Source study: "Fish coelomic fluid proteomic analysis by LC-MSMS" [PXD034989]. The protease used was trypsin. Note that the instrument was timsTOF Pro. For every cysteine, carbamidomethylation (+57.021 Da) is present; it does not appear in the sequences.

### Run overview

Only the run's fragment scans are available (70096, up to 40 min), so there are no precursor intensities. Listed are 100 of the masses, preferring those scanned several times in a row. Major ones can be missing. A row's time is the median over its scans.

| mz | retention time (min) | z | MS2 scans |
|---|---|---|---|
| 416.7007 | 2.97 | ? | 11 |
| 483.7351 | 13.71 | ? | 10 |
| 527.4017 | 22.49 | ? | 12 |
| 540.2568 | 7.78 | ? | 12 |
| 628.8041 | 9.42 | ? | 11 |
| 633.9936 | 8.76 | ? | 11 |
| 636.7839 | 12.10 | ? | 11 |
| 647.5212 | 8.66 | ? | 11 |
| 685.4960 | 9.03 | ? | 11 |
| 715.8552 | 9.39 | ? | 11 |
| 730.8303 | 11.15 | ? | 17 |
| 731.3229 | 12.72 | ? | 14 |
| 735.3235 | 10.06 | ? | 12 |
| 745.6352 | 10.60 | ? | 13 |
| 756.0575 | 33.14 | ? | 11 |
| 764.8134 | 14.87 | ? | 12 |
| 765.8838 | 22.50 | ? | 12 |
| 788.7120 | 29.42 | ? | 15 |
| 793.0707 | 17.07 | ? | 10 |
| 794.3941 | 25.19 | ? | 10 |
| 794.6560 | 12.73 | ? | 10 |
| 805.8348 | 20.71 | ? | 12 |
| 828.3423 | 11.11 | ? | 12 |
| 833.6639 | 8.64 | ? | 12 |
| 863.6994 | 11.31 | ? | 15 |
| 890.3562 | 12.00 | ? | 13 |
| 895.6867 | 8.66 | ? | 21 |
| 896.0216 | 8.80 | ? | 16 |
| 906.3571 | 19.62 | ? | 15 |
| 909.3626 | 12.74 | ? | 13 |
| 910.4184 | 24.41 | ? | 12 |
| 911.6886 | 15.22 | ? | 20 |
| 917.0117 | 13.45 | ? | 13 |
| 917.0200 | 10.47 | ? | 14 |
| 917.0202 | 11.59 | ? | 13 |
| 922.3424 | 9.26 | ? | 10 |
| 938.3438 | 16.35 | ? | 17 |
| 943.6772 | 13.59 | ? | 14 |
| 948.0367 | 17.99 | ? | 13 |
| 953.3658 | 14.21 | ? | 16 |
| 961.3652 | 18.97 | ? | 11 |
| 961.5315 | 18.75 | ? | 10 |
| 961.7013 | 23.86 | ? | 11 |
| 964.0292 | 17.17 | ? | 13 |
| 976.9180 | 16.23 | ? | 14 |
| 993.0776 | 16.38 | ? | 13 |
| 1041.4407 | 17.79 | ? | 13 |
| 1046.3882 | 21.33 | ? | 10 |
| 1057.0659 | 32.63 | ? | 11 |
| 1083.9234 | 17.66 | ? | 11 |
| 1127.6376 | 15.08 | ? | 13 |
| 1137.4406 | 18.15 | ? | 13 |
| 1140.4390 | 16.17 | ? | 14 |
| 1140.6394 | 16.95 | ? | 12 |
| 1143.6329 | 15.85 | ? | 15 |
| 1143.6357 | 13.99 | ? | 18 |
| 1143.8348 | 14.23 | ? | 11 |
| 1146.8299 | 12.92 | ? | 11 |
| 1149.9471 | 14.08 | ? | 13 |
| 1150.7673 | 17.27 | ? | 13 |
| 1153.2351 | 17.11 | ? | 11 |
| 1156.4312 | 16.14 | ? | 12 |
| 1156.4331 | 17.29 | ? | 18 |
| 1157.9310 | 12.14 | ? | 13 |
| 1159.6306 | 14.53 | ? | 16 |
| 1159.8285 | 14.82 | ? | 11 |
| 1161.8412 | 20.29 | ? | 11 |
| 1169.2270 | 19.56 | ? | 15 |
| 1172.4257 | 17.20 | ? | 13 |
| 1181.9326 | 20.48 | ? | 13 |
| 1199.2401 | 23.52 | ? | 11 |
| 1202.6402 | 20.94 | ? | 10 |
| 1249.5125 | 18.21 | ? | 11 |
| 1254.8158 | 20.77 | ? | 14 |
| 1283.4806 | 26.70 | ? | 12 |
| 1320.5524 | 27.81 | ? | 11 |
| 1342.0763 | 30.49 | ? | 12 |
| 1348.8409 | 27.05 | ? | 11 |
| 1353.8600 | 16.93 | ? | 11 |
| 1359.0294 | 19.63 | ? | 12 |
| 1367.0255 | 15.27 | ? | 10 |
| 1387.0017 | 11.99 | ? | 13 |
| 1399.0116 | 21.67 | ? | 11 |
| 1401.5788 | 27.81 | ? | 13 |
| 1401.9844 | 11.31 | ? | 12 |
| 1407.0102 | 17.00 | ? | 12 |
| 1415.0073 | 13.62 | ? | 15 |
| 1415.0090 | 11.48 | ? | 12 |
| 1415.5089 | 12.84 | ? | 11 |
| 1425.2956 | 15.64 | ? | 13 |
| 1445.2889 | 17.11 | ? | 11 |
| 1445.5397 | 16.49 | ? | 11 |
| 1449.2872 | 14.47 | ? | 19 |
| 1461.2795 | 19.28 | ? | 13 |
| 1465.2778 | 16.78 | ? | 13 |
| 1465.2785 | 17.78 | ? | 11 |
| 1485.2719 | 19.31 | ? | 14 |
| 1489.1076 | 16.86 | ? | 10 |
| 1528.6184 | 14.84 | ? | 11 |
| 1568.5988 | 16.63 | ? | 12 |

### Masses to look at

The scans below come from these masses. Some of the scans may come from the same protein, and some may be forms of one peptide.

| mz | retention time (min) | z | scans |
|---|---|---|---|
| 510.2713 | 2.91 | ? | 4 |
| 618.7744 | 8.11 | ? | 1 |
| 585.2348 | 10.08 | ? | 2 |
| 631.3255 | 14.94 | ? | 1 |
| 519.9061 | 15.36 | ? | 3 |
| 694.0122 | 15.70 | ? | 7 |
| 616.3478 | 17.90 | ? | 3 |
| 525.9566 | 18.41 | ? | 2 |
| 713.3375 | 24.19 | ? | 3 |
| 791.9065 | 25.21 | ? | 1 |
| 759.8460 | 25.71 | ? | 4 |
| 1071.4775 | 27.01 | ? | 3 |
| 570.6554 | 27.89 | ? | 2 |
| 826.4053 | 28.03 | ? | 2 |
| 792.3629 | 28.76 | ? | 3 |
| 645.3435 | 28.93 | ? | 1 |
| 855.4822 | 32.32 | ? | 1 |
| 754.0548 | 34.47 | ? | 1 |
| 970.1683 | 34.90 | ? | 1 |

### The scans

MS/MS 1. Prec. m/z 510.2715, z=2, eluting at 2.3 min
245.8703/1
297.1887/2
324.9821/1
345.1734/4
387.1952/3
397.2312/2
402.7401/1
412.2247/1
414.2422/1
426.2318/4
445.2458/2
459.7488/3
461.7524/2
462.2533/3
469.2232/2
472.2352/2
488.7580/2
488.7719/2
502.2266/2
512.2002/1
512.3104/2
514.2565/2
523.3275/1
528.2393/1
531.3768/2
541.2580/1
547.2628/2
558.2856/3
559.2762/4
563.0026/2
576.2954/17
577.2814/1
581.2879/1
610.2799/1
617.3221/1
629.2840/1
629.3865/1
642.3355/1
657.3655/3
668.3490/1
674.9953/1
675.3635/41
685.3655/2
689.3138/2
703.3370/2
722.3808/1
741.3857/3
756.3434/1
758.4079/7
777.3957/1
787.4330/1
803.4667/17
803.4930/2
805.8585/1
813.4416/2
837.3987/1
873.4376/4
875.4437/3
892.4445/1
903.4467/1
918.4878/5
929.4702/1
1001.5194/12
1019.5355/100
Assignment: TDKVNSIDK, 0.99
Peak identities: y4 462.2533, y5 +N 576.2954, y6 +V 675.3635, y7 +K 803.4667, y8 +D 918.4878, y8++ 459.7488, b3 +TDK 345.1734, b5 +VN 558.2856, b7 +SI 758.4079, b8 +D 873.4376, y5-NH3 559.2762, y6-H2O 657.3655, b4-H2O 426.2318, b5-NH3 541.2580, b7-NH3 741.3857, precursor 1019.5355

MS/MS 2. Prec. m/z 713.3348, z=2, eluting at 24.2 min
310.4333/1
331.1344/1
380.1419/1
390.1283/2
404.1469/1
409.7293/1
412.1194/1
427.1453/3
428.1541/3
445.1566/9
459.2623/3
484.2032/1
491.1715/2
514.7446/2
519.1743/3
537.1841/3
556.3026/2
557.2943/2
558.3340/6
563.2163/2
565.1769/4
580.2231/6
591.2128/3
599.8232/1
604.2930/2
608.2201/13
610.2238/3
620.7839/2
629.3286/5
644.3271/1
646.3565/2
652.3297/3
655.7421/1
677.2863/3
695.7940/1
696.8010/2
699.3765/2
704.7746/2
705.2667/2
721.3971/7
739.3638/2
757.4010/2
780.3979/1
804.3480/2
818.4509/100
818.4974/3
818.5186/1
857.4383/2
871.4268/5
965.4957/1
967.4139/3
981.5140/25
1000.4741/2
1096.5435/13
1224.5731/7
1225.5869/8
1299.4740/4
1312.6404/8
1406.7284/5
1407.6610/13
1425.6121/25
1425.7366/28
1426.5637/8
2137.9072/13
Assignment: AEEDYPYVQGVR, 0.99
Peak identities: y4 459.2623, y5 +V 558.3340, y6 +Y 721.3971, y7 +P 818.4509, y7++ 409.7293, y8 +Y 981.5140, y9 +D 1096.5435, y10 +E 1225.5869, b4 445.1566, b5 +Y 608.2201, b6 +P 705.2667, b8 +YV 967.4139, y10-H2O++ 604.2930, b4-H2O 427.1453, a5 580.2231, internal EEDY 537.1841

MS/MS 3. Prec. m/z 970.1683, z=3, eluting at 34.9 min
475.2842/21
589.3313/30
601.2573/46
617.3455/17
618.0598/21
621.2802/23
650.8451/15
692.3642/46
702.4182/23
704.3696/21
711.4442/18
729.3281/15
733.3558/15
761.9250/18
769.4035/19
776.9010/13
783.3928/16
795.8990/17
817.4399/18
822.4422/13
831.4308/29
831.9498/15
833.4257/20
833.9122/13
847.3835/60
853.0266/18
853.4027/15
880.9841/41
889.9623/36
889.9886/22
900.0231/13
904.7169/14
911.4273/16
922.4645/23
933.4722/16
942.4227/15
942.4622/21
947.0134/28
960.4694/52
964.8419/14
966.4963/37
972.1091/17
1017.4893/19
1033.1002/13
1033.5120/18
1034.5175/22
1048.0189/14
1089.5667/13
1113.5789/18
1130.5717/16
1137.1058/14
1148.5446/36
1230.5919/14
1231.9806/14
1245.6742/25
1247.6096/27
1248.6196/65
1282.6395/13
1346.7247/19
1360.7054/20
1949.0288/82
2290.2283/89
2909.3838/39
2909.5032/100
Assignment: DATMSILDIGLLTGFIVDTDDLNQLSK, 0.99
Peak identities: y4 475.2842, y5 +N 589.3313, y6 +L 702.4182, y7 +D 817.4399, y9 +TD 1033.5120, y10 +D 1148.5446, y11 +V 1247.6096, y12 +I 1360.7054, y15++ +TGF 833.4257, y16++ +L 889.9623, y18 +GL 1949.0288, y21 +LDI 2290.2283, y23++ +SI 1245.6742, b8 847.3835, b9 +I 960.4694, b10 +G 1017.4893, b11 +L 1130.5717, y11-NH3 1230.5919, y18-NH3++ 966.4963, y21-NH3++ 1137.1058, b6-H2O 601.2573, b9-H2O 942.4622, y9 isotope 1034.5175

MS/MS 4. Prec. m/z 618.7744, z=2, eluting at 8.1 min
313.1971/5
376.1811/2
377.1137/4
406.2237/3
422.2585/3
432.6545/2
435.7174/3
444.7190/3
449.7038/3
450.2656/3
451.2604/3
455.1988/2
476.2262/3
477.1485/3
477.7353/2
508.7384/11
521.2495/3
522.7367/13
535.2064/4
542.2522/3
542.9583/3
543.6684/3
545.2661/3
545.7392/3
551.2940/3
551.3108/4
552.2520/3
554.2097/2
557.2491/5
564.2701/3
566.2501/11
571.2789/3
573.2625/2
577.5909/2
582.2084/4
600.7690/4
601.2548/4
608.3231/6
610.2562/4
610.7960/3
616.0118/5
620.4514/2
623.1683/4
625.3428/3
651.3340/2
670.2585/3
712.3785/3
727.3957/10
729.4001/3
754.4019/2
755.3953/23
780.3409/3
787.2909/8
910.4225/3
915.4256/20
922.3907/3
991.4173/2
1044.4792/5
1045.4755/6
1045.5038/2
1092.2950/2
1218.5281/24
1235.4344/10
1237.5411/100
Assignment: RVGHTGFCESS, 0.99
Peak identities: y7 787.2909, b3 +RVG 313.1971, b4 +H 450.2656, b5 +T 551.3108, b6 +G 608.3231, b7 +F 755.3953, b8 +C 915.4256, b9 +E 1044.4792, b9++ 522.7367, b10++ +S 566.2501, b8-NH3++ 449.7038, b10-H2O++ 557.2491, a4 422.2585, a7 727.3957, precursor-NH3++ 610.2562, internal CES 377.1137, b9 isotope 1045.4755

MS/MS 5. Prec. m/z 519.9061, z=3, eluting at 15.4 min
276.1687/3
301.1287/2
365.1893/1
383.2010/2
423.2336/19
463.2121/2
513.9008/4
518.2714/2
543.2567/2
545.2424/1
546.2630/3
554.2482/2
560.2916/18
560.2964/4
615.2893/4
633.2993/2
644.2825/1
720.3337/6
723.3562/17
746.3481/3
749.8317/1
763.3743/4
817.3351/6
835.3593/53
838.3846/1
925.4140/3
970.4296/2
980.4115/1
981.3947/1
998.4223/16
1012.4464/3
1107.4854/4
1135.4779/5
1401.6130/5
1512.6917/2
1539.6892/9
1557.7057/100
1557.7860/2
Assignment: RPEYSSDYHFTR, 0.99
Peak identities: y2 +TR 276.1687, y3 +F 423.2336, y4 +H 560.2916, y5 +Y 723.3562, y6 +D 838.3846, y7 +S 925.4140, y7++ 463.2121, y8 +S 1012.4464, y11 +PEY 1401.6130, b3 +RPE 383.2010, b4 +Y 546.2630, b5 +S 633.2993, b6 +S 720.3337, b7 +D 835.3593, b8 +Y 998.4223, b9 +H 1135.4779, b3-H2O 365.1893, b5-H2O 615.2893, b8-H2O 980.4115, b8-NH3 981.3947, a4 518.2714, a8 970.4296, a9 1107.4854, precursor-H2O+++ 513.9008, precursor 1557.7057, internal YH 301.1287

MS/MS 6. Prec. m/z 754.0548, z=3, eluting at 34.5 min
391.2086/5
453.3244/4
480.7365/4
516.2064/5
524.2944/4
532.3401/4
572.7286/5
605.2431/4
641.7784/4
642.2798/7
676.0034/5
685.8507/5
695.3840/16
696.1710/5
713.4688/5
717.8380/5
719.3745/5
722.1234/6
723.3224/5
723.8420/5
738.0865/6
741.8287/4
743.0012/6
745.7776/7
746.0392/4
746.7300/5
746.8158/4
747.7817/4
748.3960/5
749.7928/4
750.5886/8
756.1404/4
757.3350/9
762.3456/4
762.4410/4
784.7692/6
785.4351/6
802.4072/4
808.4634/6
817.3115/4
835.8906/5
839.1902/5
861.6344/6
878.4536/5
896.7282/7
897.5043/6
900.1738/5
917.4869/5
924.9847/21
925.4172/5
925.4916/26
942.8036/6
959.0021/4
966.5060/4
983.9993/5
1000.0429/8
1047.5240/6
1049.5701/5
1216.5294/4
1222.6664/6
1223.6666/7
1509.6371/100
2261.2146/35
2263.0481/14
Assignment: TYFPETWIWDLIPVGHTGK, 0.90
Peak identities: y7 695.3840, y8 +I 808.4634, y11 +WDL 1222.6664, y16++ 924.9847, b7 925.4172, y16++ isotope 925.4916, y11 isotope 1223.6666

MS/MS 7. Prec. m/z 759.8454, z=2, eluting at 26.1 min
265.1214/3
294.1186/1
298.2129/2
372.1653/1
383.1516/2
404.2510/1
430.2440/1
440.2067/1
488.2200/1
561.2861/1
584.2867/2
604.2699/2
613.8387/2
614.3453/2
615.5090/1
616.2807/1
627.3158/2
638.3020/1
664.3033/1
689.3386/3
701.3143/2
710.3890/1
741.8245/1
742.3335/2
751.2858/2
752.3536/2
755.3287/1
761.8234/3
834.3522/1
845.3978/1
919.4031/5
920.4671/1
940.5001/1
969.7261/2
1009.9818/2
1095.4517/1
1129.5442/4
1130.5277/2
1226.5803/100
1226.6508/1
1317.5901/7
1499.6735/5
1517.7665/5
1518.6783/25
Assignment: YEPPIDDGAMPSAR, 0.90
Peak identities: y4 430.2440, y5 +M 561.2861, y7 +GA 689.3386, y9 +DD 919.4031, y11 +PI 1129.5442, y12 +P 1226.5803, b3-H2O 372.1653, a2 265.1214

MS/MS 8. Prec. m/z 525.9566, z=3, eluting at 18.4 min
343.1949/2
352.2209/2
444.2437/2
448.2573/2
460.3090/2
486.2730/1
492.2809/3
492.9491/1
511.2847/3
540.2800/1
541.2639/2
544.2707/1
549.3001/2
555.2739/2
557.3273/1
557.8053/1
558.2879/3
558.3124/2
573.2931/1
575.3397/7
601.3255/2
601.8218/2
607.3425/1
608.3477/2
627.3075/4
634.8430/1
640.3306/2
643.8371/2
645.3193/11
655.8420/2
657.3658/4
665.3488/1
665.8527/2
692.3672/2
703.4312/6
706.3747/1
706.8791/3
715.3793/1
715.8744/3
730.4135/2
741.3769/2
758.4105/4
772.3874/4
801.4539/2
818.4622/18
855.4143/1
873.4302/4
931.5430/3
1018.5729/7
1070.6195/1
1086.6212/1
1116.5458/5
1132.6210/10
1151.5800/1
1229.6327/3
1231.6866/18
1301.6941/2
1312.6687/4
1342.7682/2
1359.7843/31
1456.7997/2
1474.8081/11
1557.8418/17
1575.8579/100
Against scan 1, the neutral mass is about 556.32 Da heavier. The peaks in common include that scan's b5, b7 and b8. Moved by the same mass: that scan's y4 to 1018.5729 (y9 here), y5 to 1132.6210 (y10 here), y6 to 1231.6866 (y11 here), y7 to 1359.7843 (y12 here), y8 to 1474.8081 (y13 here).
Assignment: TDKVNSIDKDLTVK, 0.99
Peak identities: y4 460.3090, y5 +D 575.3397, y6 +K 703.4312, y6++ 352.2209, y7 +D 818.4622, y8 +I 931.5430, y9 +S 1018.5729, y10 +N 1132.6210, y11 +V 1231.6866, y12 +K 1359.7843, y13 +D 1474.8081, b4 444.2437, b5 +N 558.2879, b6 +S 645.3193, b7 +I 758.4105, b8 +D 873.4302, b10 +KD 1116.5458, b11 +L 1229.6327, b12++ +T 665.8527, b13++ +V 715.3793, y5-H2O 557.3273, y5-NH3 558.3124, y10-H2O++ 557.8053, y11-H2O++ 607.3425, y12-NH3 1342.7682, y13-H2O 1456.7997, b5-H2O 540.2800, b5-NH3 541.2639, b6-H2O 627.3075, b7-NH3 741.3769, b8-H2O 855.4143, b12-H2O 1312.6687, b13-H2O++ 706.3747, a7 730.4135, precursor 1575.8579, internal DKV 343.1949

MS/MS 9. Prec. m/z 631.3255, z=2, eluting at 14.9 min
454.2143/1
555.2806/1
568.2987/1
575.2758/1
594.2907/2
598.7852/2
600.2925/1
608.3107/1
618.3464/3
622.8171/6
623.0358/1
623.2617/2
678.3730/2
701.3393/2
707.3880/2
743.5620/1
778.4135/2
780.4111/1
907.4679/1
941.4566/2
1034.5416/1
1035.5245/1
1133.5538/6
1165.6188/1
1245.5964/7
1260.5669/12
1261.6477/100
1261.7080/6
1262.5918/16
Assignment: KPEEALSLSCK, 0.90
Peak identities: y5 594.2907, y6 +L 707.3880, y7 +A 778.4135, y8 +E 907.4679, y10 +PE 1133.5538, b5 555.2806, precursor-NH3++ 622.8171, precursor 1261.6477

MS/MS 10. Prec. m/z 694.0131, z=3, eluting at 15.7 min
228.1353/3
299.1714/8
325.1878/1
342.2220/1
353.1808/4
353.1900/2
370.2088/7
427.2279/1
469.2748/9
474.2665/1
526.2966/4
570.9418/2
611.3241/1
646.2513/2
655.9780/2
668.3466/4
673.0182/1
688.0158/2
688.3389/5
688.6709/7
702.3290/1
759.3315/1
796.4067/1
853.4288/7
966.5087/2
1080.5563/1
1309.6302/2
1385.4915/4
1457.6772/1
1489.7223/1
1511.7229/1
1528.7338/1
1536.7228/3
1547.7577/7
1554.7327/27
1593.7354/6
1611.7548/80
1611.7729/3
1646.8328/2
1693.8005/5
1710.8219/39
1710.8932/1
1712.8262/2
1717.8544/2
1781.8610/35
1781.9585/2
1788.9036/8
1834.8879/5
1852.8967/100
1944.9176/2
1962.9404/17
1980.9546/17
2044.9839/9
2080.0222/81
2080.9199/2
Assignment: VQAAVGPM(+15.99)TENLGQGHGQAAK, 0.99
Peak identities: y5 474.2665, y6 +H 611.3241, y7 +G 668.3466, y8 +Q 796.4067, y9 +G 853.4288, y10 +L 966.5087, y11 +N 1080.5563, y14 +M(+15.99)TE 1457.6772, y15 +P 1554.7327, y16 +G 1611.7548, y17 +V 1710.8219, y18 +A 1781.8610, y19 +A 1852.8967, y20 +Q 1980.9546, b2 +VQ 228.1353, b3 +A 299.1714, b4 +A 370.2088, b5 +V 469.2748, b6 +G 526.2966, y15-H2O 1536.7228, y16-CH4SO 1547.7577, y16-H2O 1593.7354, y17-CH4SO 1646.8328, y17-NH3 1693.8005, y18-CH4SO 1717.8544, y19-CH4SO 1788.9036, y19-H2O 1834.8879, y20-H2O 1962.9404, b4-NH3 353.1808, precursor-H2O+++ 688.0158, precursor-NH3+++ 688.3389, precursor 2080.0222, internal AVGP 325.1878, precursor-NH3+++ isotope 688.6709

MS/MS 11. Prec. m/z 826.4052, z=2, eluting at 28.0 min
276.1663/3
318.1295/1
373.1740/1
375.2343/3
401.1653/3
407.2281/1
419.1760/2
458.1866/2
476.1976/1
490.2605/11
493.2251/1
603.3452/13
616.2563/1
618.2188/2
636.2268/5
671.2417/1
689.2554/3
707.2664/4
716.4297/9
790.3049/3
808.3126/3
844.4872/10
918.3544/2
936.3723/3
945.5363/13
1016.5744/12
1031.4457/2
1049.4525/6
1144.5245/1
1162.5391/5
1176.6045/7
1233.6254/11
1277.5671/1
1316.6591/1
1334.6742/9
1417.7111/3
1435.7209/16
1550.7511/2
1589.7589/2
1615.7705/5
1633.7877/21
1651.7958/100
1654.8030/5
Assignment: TDTTGCATQIIDVTR, 0.99
Peak identities: y2 +TR 276.1663, y3 +V 375.2343, y4 +D 490.2605, y5 +I 603.3452, y6 +I 716.4297, y7 +Q 844.4872, y8 +T 945.5363, y9 +A 1016.5744, y10 +C 1176.6045, y11 +G 1233.6254, y12 +T 1334.6742, y13 +T 1435.7209, y14 +D 1550.7511, b3 +TDT 318.1295, b4 +T 419.1760, b5 +G 476.1976, b6 +C 636.2268, b7 +A 707.2664, b8 +T 808.3126, b9 +Q 936.3723, b10 +I 1049.4525, b11 +I 1162.5391, b12 +D 1277.5671, y12-H2O 1316.6591, y13-H2O 1417.7111, b4-H2O 401.1653, b5-H2O 458.1866, b6-H2O 618.2188, b7-H2O 689.2554, b8-H2O 790.3049, b9-H2O 918.3544, b10-H2O 1031.4457, b11-H2O 1144.5245, precursor 1651.7958

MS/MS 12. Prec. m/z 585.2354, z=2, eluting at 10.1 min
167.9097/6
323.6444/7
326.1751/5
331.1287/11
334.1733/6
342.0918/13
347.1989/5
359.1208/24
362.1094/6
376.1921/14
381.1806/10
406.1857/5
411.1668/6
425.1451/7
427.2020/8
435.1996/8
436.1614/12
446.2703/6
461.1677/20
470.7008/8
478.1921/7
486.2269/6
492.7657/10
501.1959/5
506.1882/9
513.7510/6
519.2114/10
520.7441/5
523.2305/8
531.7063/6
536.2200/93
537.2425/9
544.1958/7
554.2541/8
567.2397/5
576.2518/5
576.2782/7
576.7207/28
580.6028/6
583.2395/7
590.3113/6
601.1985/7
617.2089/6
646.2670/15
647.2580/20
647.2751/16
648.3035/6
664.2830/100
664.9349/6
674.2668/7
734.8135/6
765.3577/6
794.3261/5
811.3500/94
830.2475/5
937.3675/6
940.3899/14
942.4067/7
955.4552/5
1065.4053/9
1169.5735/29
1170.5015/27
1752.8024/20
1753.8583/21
Assignment: DEGGFQCNDK, 0.35; or something unlisted, 0.65
Peak identities: y3 +NDK 376.1921, y4 +C 536.2200, y5 +Q 664.2830, y6 +F 811.3500, y6++ 406.1857, b4 359.1208, b5 +F 506.1882, y5-H2O 646.2670, y5-NH3 647.2580, y5-H2O++ 323.6444, y6-NH3 794.3261, y9-NH3++ 519.2114, b6-NH3 617.2089, a4 331.1287, precursor-NH3++ 576.7207

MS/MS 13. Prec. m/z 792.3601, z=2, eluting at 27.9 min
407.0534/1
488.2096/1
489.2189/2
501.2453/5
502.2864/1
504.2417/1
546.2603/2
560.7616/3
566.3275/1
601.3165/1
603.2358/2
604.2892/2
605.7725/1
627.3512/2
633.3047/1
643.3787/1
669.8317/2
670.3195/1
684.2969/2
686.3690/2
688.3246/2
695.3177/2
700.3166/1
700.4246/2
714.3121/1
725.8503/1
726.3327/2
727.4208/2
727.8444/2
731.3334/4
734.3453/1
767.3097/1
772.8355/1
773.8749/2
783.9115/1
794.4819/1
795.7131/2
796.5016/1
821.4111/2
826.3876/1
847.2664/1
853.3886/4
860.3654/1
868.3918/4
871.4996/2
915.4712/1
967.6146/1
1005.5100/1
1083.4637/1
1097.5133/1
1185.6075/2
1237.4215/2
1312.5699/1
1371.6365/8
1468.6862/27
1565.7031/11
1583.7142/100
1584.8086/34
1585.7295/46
Assignment: DPFQDIHTEYYR, 0.99
Peak identities: y3 +YYR 501.2453, y5 +TE 731.3334, y6 +H 868.3918, y10 1371.6365, y11 +P 1468.6862, b4 488.2096, b5 +D 603.2358, b7 +IH 853.3886, b9 +TE 1083.4637, y5-NH3 714.3121, y11-H2O++ 725.8503, y11-NH3++ 726.3327, precursor 1583.7142

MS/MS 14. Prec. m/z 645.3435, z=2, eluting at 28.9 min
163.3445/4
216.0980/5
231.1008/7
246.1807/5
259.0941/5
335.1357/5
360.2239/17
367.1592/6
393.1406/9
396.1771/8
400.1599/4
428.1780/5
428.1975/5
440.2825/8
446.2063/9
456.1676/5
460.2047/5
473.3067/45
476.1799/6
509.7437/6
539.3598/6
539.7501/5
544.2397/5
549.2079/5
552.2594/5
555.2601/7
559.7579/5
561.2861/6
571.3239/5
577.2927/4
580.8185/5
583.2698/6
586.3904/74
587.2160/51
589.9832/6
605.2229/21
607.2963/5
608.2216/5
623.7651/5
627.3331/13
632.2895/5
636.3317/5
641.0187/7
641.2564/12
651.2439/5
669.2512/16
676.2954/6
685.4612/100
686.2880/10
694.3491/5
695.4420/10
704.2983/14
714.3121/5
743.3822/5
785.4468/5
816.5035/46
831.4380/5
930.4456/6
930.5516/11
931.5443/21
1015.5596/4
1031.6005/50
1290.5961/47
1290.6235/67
Assignment: EETNMVIINVK, 0.99
Peak identities: y2 +VK 246.1807, y3 +N 360.2239, y4 +I 473.3067, y5 +I 586.3904, y6 +V 685.4612, y7 +M 816.5035, y8 +N 930.5516, y9 +T 1031.6005, y10++ +E 580.8185, b2 +EE 259.0941, b5 +TNM 605.2229, b6 +V 704.2983, b8 +II 930.4456, b4-H2O 456.1676, b5-H2O 587.2160, b6-H2O 686.2880, a2 231.1008, a6 676.2954, precursor-H2O++ 636.3317, internal TN 216.0980, internal TNMV 446.2063, internal ETNM 476.1799

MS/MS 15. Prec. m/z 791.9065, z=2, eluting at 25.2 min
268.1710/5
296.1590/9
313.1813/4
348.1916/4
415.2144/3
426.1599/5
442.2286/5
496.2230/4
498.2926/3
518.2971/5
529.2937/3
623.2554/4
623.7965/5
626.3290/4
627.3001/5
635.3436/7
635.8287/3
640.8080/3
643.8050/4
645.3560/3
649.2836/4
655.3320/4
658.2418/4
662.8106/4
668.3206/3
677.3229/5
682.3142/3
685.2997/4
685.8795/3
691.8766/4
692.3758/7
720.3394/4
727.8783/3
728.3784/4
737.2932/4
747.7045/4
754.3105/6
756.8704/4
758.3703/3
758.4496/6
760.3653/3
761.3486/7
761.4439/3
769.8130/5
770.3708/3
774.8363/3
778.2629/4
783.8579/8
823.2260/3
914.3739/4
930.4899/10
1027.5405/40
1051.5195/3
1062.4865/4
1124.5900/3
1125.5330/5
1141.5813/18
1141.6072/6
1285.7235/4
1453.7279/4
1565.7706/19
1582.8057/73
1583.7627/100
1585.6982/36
Assignment: EAIQNPGDLQLQEK, 0.90
Peak identities: y5 645.3560, y6 +L 758.4496, y8 +GD 930.4899, y9 +P 1027.5405, y10 +N 1141.5813, b4 442.2286, b3-H2O 296.1590, precursor 1582.8057

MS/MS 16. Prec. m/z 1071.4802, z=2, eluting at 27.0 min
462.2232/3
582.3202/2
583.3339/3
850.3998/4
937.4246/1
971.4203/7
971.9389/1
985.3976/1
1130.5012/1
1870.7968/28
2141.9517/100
Assignment: SLAPGGVDTEDSYPYQAEDK, 0.90
Peak identities: y4 462.2232, y7 +PYQ 850.3998, y17 1870.7968, y18++ +A 971.4203, b7 582.3202, precursor 2141.9517

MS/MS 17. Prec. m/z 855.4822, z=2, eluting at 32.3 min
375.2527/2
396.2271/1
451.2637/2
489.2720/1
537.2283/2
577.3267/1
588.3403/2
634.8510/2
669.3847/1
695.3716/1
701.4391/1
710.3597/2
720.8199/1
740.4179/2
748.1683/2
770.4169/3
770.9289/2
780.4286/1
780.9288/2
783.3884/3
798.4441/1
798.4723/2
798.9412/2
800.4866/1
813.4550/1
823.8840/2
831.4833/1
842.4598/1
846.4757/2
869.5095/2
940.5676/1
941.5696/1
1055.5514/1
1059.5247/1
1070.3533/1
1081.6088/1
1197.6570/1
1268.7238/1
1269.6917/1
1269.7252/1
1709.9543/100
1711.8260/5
Assignment: IGTGLAQEAAPLVDKAR, 0.90
Peak identities: y4 489.2720, y5 +V 588.3403, y6 +L 701.4391, y7 +P 798.4723, y8 +A 869.5095, y9 +A 940.5676, y11 +QE 1197.6570, y12++ +A 634.8510, y16++ 798.9412, b8 770.4169, precursor-H2O++ 846.4757, precursor 1709.9543, y9 isotope 941.5696

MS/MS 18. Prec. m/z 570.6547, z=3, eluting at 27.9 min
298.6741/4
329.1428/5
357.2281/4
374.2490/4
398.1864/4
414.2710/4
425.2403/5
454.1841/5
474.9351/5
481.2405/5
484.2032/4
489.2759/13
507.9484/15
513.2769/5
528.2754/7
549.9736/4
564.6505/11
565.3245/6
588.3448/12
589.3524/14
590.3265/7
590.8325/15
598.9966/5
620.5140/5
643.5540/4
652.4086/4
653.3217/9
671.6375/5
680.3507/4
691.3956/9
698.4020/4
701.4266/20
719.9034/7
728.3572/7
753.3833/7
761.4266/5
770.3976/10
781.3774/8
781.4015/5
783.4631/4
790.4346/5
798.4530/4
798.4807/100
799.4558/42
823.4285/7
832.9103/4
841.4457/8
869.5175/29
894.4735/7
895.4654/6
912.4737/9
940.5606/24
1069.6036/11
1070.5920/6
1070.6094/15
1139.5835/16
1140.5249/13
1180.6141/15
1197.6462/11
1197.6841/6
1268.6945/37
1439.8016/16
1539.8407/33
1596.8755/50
Same neutral mass as scan 17, in a different charge state, but 4 min earlier. Recurring here: scan 17's y4, y5, y6, y7, y8, y9 and y11.
Assignment: IGTGLAQEAAPLVDKAR, 0.99
Peak identities: y3 +KAR 374.2490, y4 +D 489.2759, y5 +V 588.3448, y6 +L 701.4266, y7 +P 798.4807, y8 +A 869.5175, y9 +A 940.5606, y10 +E 1069.6036, y11 +Q 1197.6462, y12 +A 1268.6945, y13++ +L 691.3956, y14++ +G 719.9034, y15 +T 1539.8407, y16 +G 1596.8755, b8 770.3976, b9 +A 841.4457, b10 +A 912.4737, y3-NH3 357.2281, y11-NH3 1180.6141, y11-H2O++ 590.3265, y15-H2O++ 761.4266, y16-NH3++ 790.4346, b8-NH3 753.3833, b9-H2O 823.4285, b10-H2O 894.4735, precursor-H2O+++ 564.6505, internal AQE 329.1428, internal PLVD 425.2403

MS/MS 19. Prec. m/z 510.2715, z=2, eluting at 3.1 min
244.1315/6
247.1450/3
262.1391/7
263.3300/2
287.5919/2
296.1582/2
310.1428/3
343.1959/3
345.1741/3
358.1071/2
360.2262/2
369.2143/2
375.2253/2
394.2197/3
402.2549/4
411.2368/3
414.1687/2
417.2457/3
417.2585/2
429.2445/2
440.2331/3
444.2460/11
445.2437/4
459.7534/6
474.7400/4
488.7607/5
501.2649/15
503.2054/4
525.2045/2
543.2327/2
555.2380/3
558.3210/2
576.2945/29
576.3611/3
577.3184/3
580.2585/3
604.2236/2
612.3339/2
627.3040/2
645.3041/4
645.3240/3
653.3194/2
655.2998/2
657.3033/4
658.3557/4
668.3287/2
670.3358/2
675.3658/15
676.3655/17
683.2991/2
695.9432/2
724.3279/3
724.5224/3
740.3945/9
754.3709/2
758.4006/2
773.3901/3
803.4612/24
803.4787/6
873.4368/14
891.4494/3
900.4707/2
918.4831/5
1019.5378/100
Same precursor as scan 1. The peaks in common include that scan's b3, b7, b8, y5, y6, y7, y8 and y8++.
Assignment: TDKVNSIDK, 0.99
Peak identities: y2 +DK 262.1391, y3 +I 375.2253, y5 +NS 576.2945, y6 +V 675.3658, y7 +K 803.4612, y8 +D 918.4831, y8++ 459.7534, b3 +TDK 345.1741, b4 +V 444.2460, b6 +NS 645.3240, b7 +I 758.4006, b8 +D 873.4368, y2-H2O 244.1315, y8-H2O 900.4707, b6-H2O 627.3040, b7-H2O 740.3945, precursor-H2O++ 501.2649, precursor 1019.5378, internal DKV 343.1959, internal KVNS 429.2445

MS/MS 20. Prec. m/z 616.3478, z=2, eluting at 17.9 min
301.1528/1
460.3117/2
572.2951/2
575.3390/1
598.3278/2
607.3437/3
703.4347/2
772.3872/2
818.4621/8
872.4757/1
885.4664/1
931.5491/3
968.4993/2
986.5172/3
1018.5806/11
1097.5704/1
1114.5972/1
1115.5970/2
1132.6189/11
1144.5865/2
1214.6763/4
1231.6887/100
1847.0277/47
Against scan 8, this peptide measures about 344.17 Da lighter. Shared peaks include that scan's y4, y5, y6, y7, y8, y9 and y10. Shifted by that mass: scan 8's b6 to 301.1528 (b3 here), b10 to 772.3872 (b7 here), b11 to 885.4664 (b8 here).
Assignment: VNSIDKDLTVK, 0.99
Peak identities: y4 460.3117, y5 +D 575.3390, y6 +K 703.4347, y7 +D 818.4621, y8 +I 931.5491, y9 +S 1018.5806, y10 +N 1132.6189, b3 +VNS 301.1528, b7 772.3872, b8 +L 885.4664, b9 +T 986.5172, y10-H2O 1114.5972, y10-NH3 1115.5970, b9-H2O 968.4993, precursor-H2O++ 607.3437, precursor 1231.6887

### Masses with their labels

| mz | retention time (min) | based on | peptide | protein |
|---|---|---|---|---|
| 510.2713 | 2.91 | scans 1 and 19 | TDKVNSIDK | c3 |
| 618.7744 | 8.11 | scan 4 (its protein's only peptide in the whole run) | RVGHTGFCESS | rbp4a (rests on one peptide) |
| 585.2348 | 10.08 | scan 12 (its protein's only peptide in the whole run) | DEGGFQCNDK (only a guess) | Sentrin-specific protease 3-like (A0A6P6NUK0), if the peptide is right (rests on one peptide) |
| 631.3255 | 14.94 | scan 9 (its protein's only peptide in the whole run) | KPEEALSLSCK | Ig-like domain-containing protein (A0A8C7NGZ2) (rests on one peptide) |
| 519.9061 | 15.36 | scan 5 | RPEYSSDYHFTR | Alpha-2-macroglobulin-like protein 1 (A0A8C7UEI2) |
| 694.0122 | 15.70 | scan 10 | VQAAVGPM(+15.99)TENLGQGHGQAAK | Apolipoprotein A-II (A0A060YWV7) |
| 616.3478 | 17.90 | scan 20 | VNSIDKDLTVK | c3 |
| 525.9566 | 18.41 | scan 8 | TDKVNSIDKDLTVK | c3 |
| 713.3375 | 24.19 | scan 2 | AEEDYPYVQGVR | Alpha-2-macroglobulin-like protein 1 (A0A8C7UEI2) |
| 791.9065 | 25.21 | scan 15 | EAIQNPGDLQLQEK | Family with sequence similarity 49 member A, like (A0A8K9V617) |
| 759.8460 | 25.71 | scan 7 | YEPPIDDGAMPSAR | F-actin-capping protein subunit beta (A0A060WHS1) |
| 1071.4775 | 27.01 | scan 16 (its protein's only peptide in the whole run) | SLAPGGVDTEDSYPYQAEDK | Cathepsin L.1 (A0A8C7P5L9) (rests on one peptide) |
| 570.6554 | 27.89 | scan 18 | IGTGLAQEAAPLVDKAR | Apolipoprotein A-II (A0A060YWV7) |
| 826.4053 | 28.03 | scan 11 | TDTTGCATQIIDVTR | Alpha-2-macroglobulin-like protein 1 (A0A8C7UEI2) |
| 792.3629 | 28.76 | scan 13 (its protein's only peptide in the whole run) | DPFQDIHTEYYR | Phosphoglucomutase 2 (A0A8K9UPU1) (rests on one peptide) |
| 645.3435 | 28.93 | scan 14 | EETNMVIINVK | Alpha-2-macroglobulin-like protein 1 (A0A8C7UEI2) |
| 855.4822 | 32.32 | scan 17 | IGTGLAQEAAPLVDKAR | Apolipoprotein A-II (A0A060YWV7) |
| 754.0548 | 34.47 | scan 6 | TYFPETWIWDLIPVGHTGK | Alpha-2-macroglobulin-like protein 1 (A0A8C7UEI2) |
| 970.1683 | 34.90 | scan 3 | DATMSILDIGLLTGFIVDTDDLNQLSK | c3 |

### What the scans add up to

- Scans 1, 3, 8, 19 and 20: 4 peptides of Complement C3 (c3, P98093, Oncorhynchus mykiss). These scans cover residues 1296-1309 and 1373-1399 of its 1640 residues.
- Scans 2, 5, 6, 11 and 14: 5 peptides of Alpha-2-macroglobulin-like protein 1 (A0A8C7UEI2, Oncorhynchus mykiss). These scans cover residues 271-285, 406-429, 688-706 and 1295-1305 of its 1338 residues.
- Scans 10, 17 and 18: 2 peptides of Apolipoprotein A-II (GSONMT00022242001, A0A060YWV7, Oncorhynchus mykiss). These scans cover residues 137-157 and 175-191 of its 229 residues.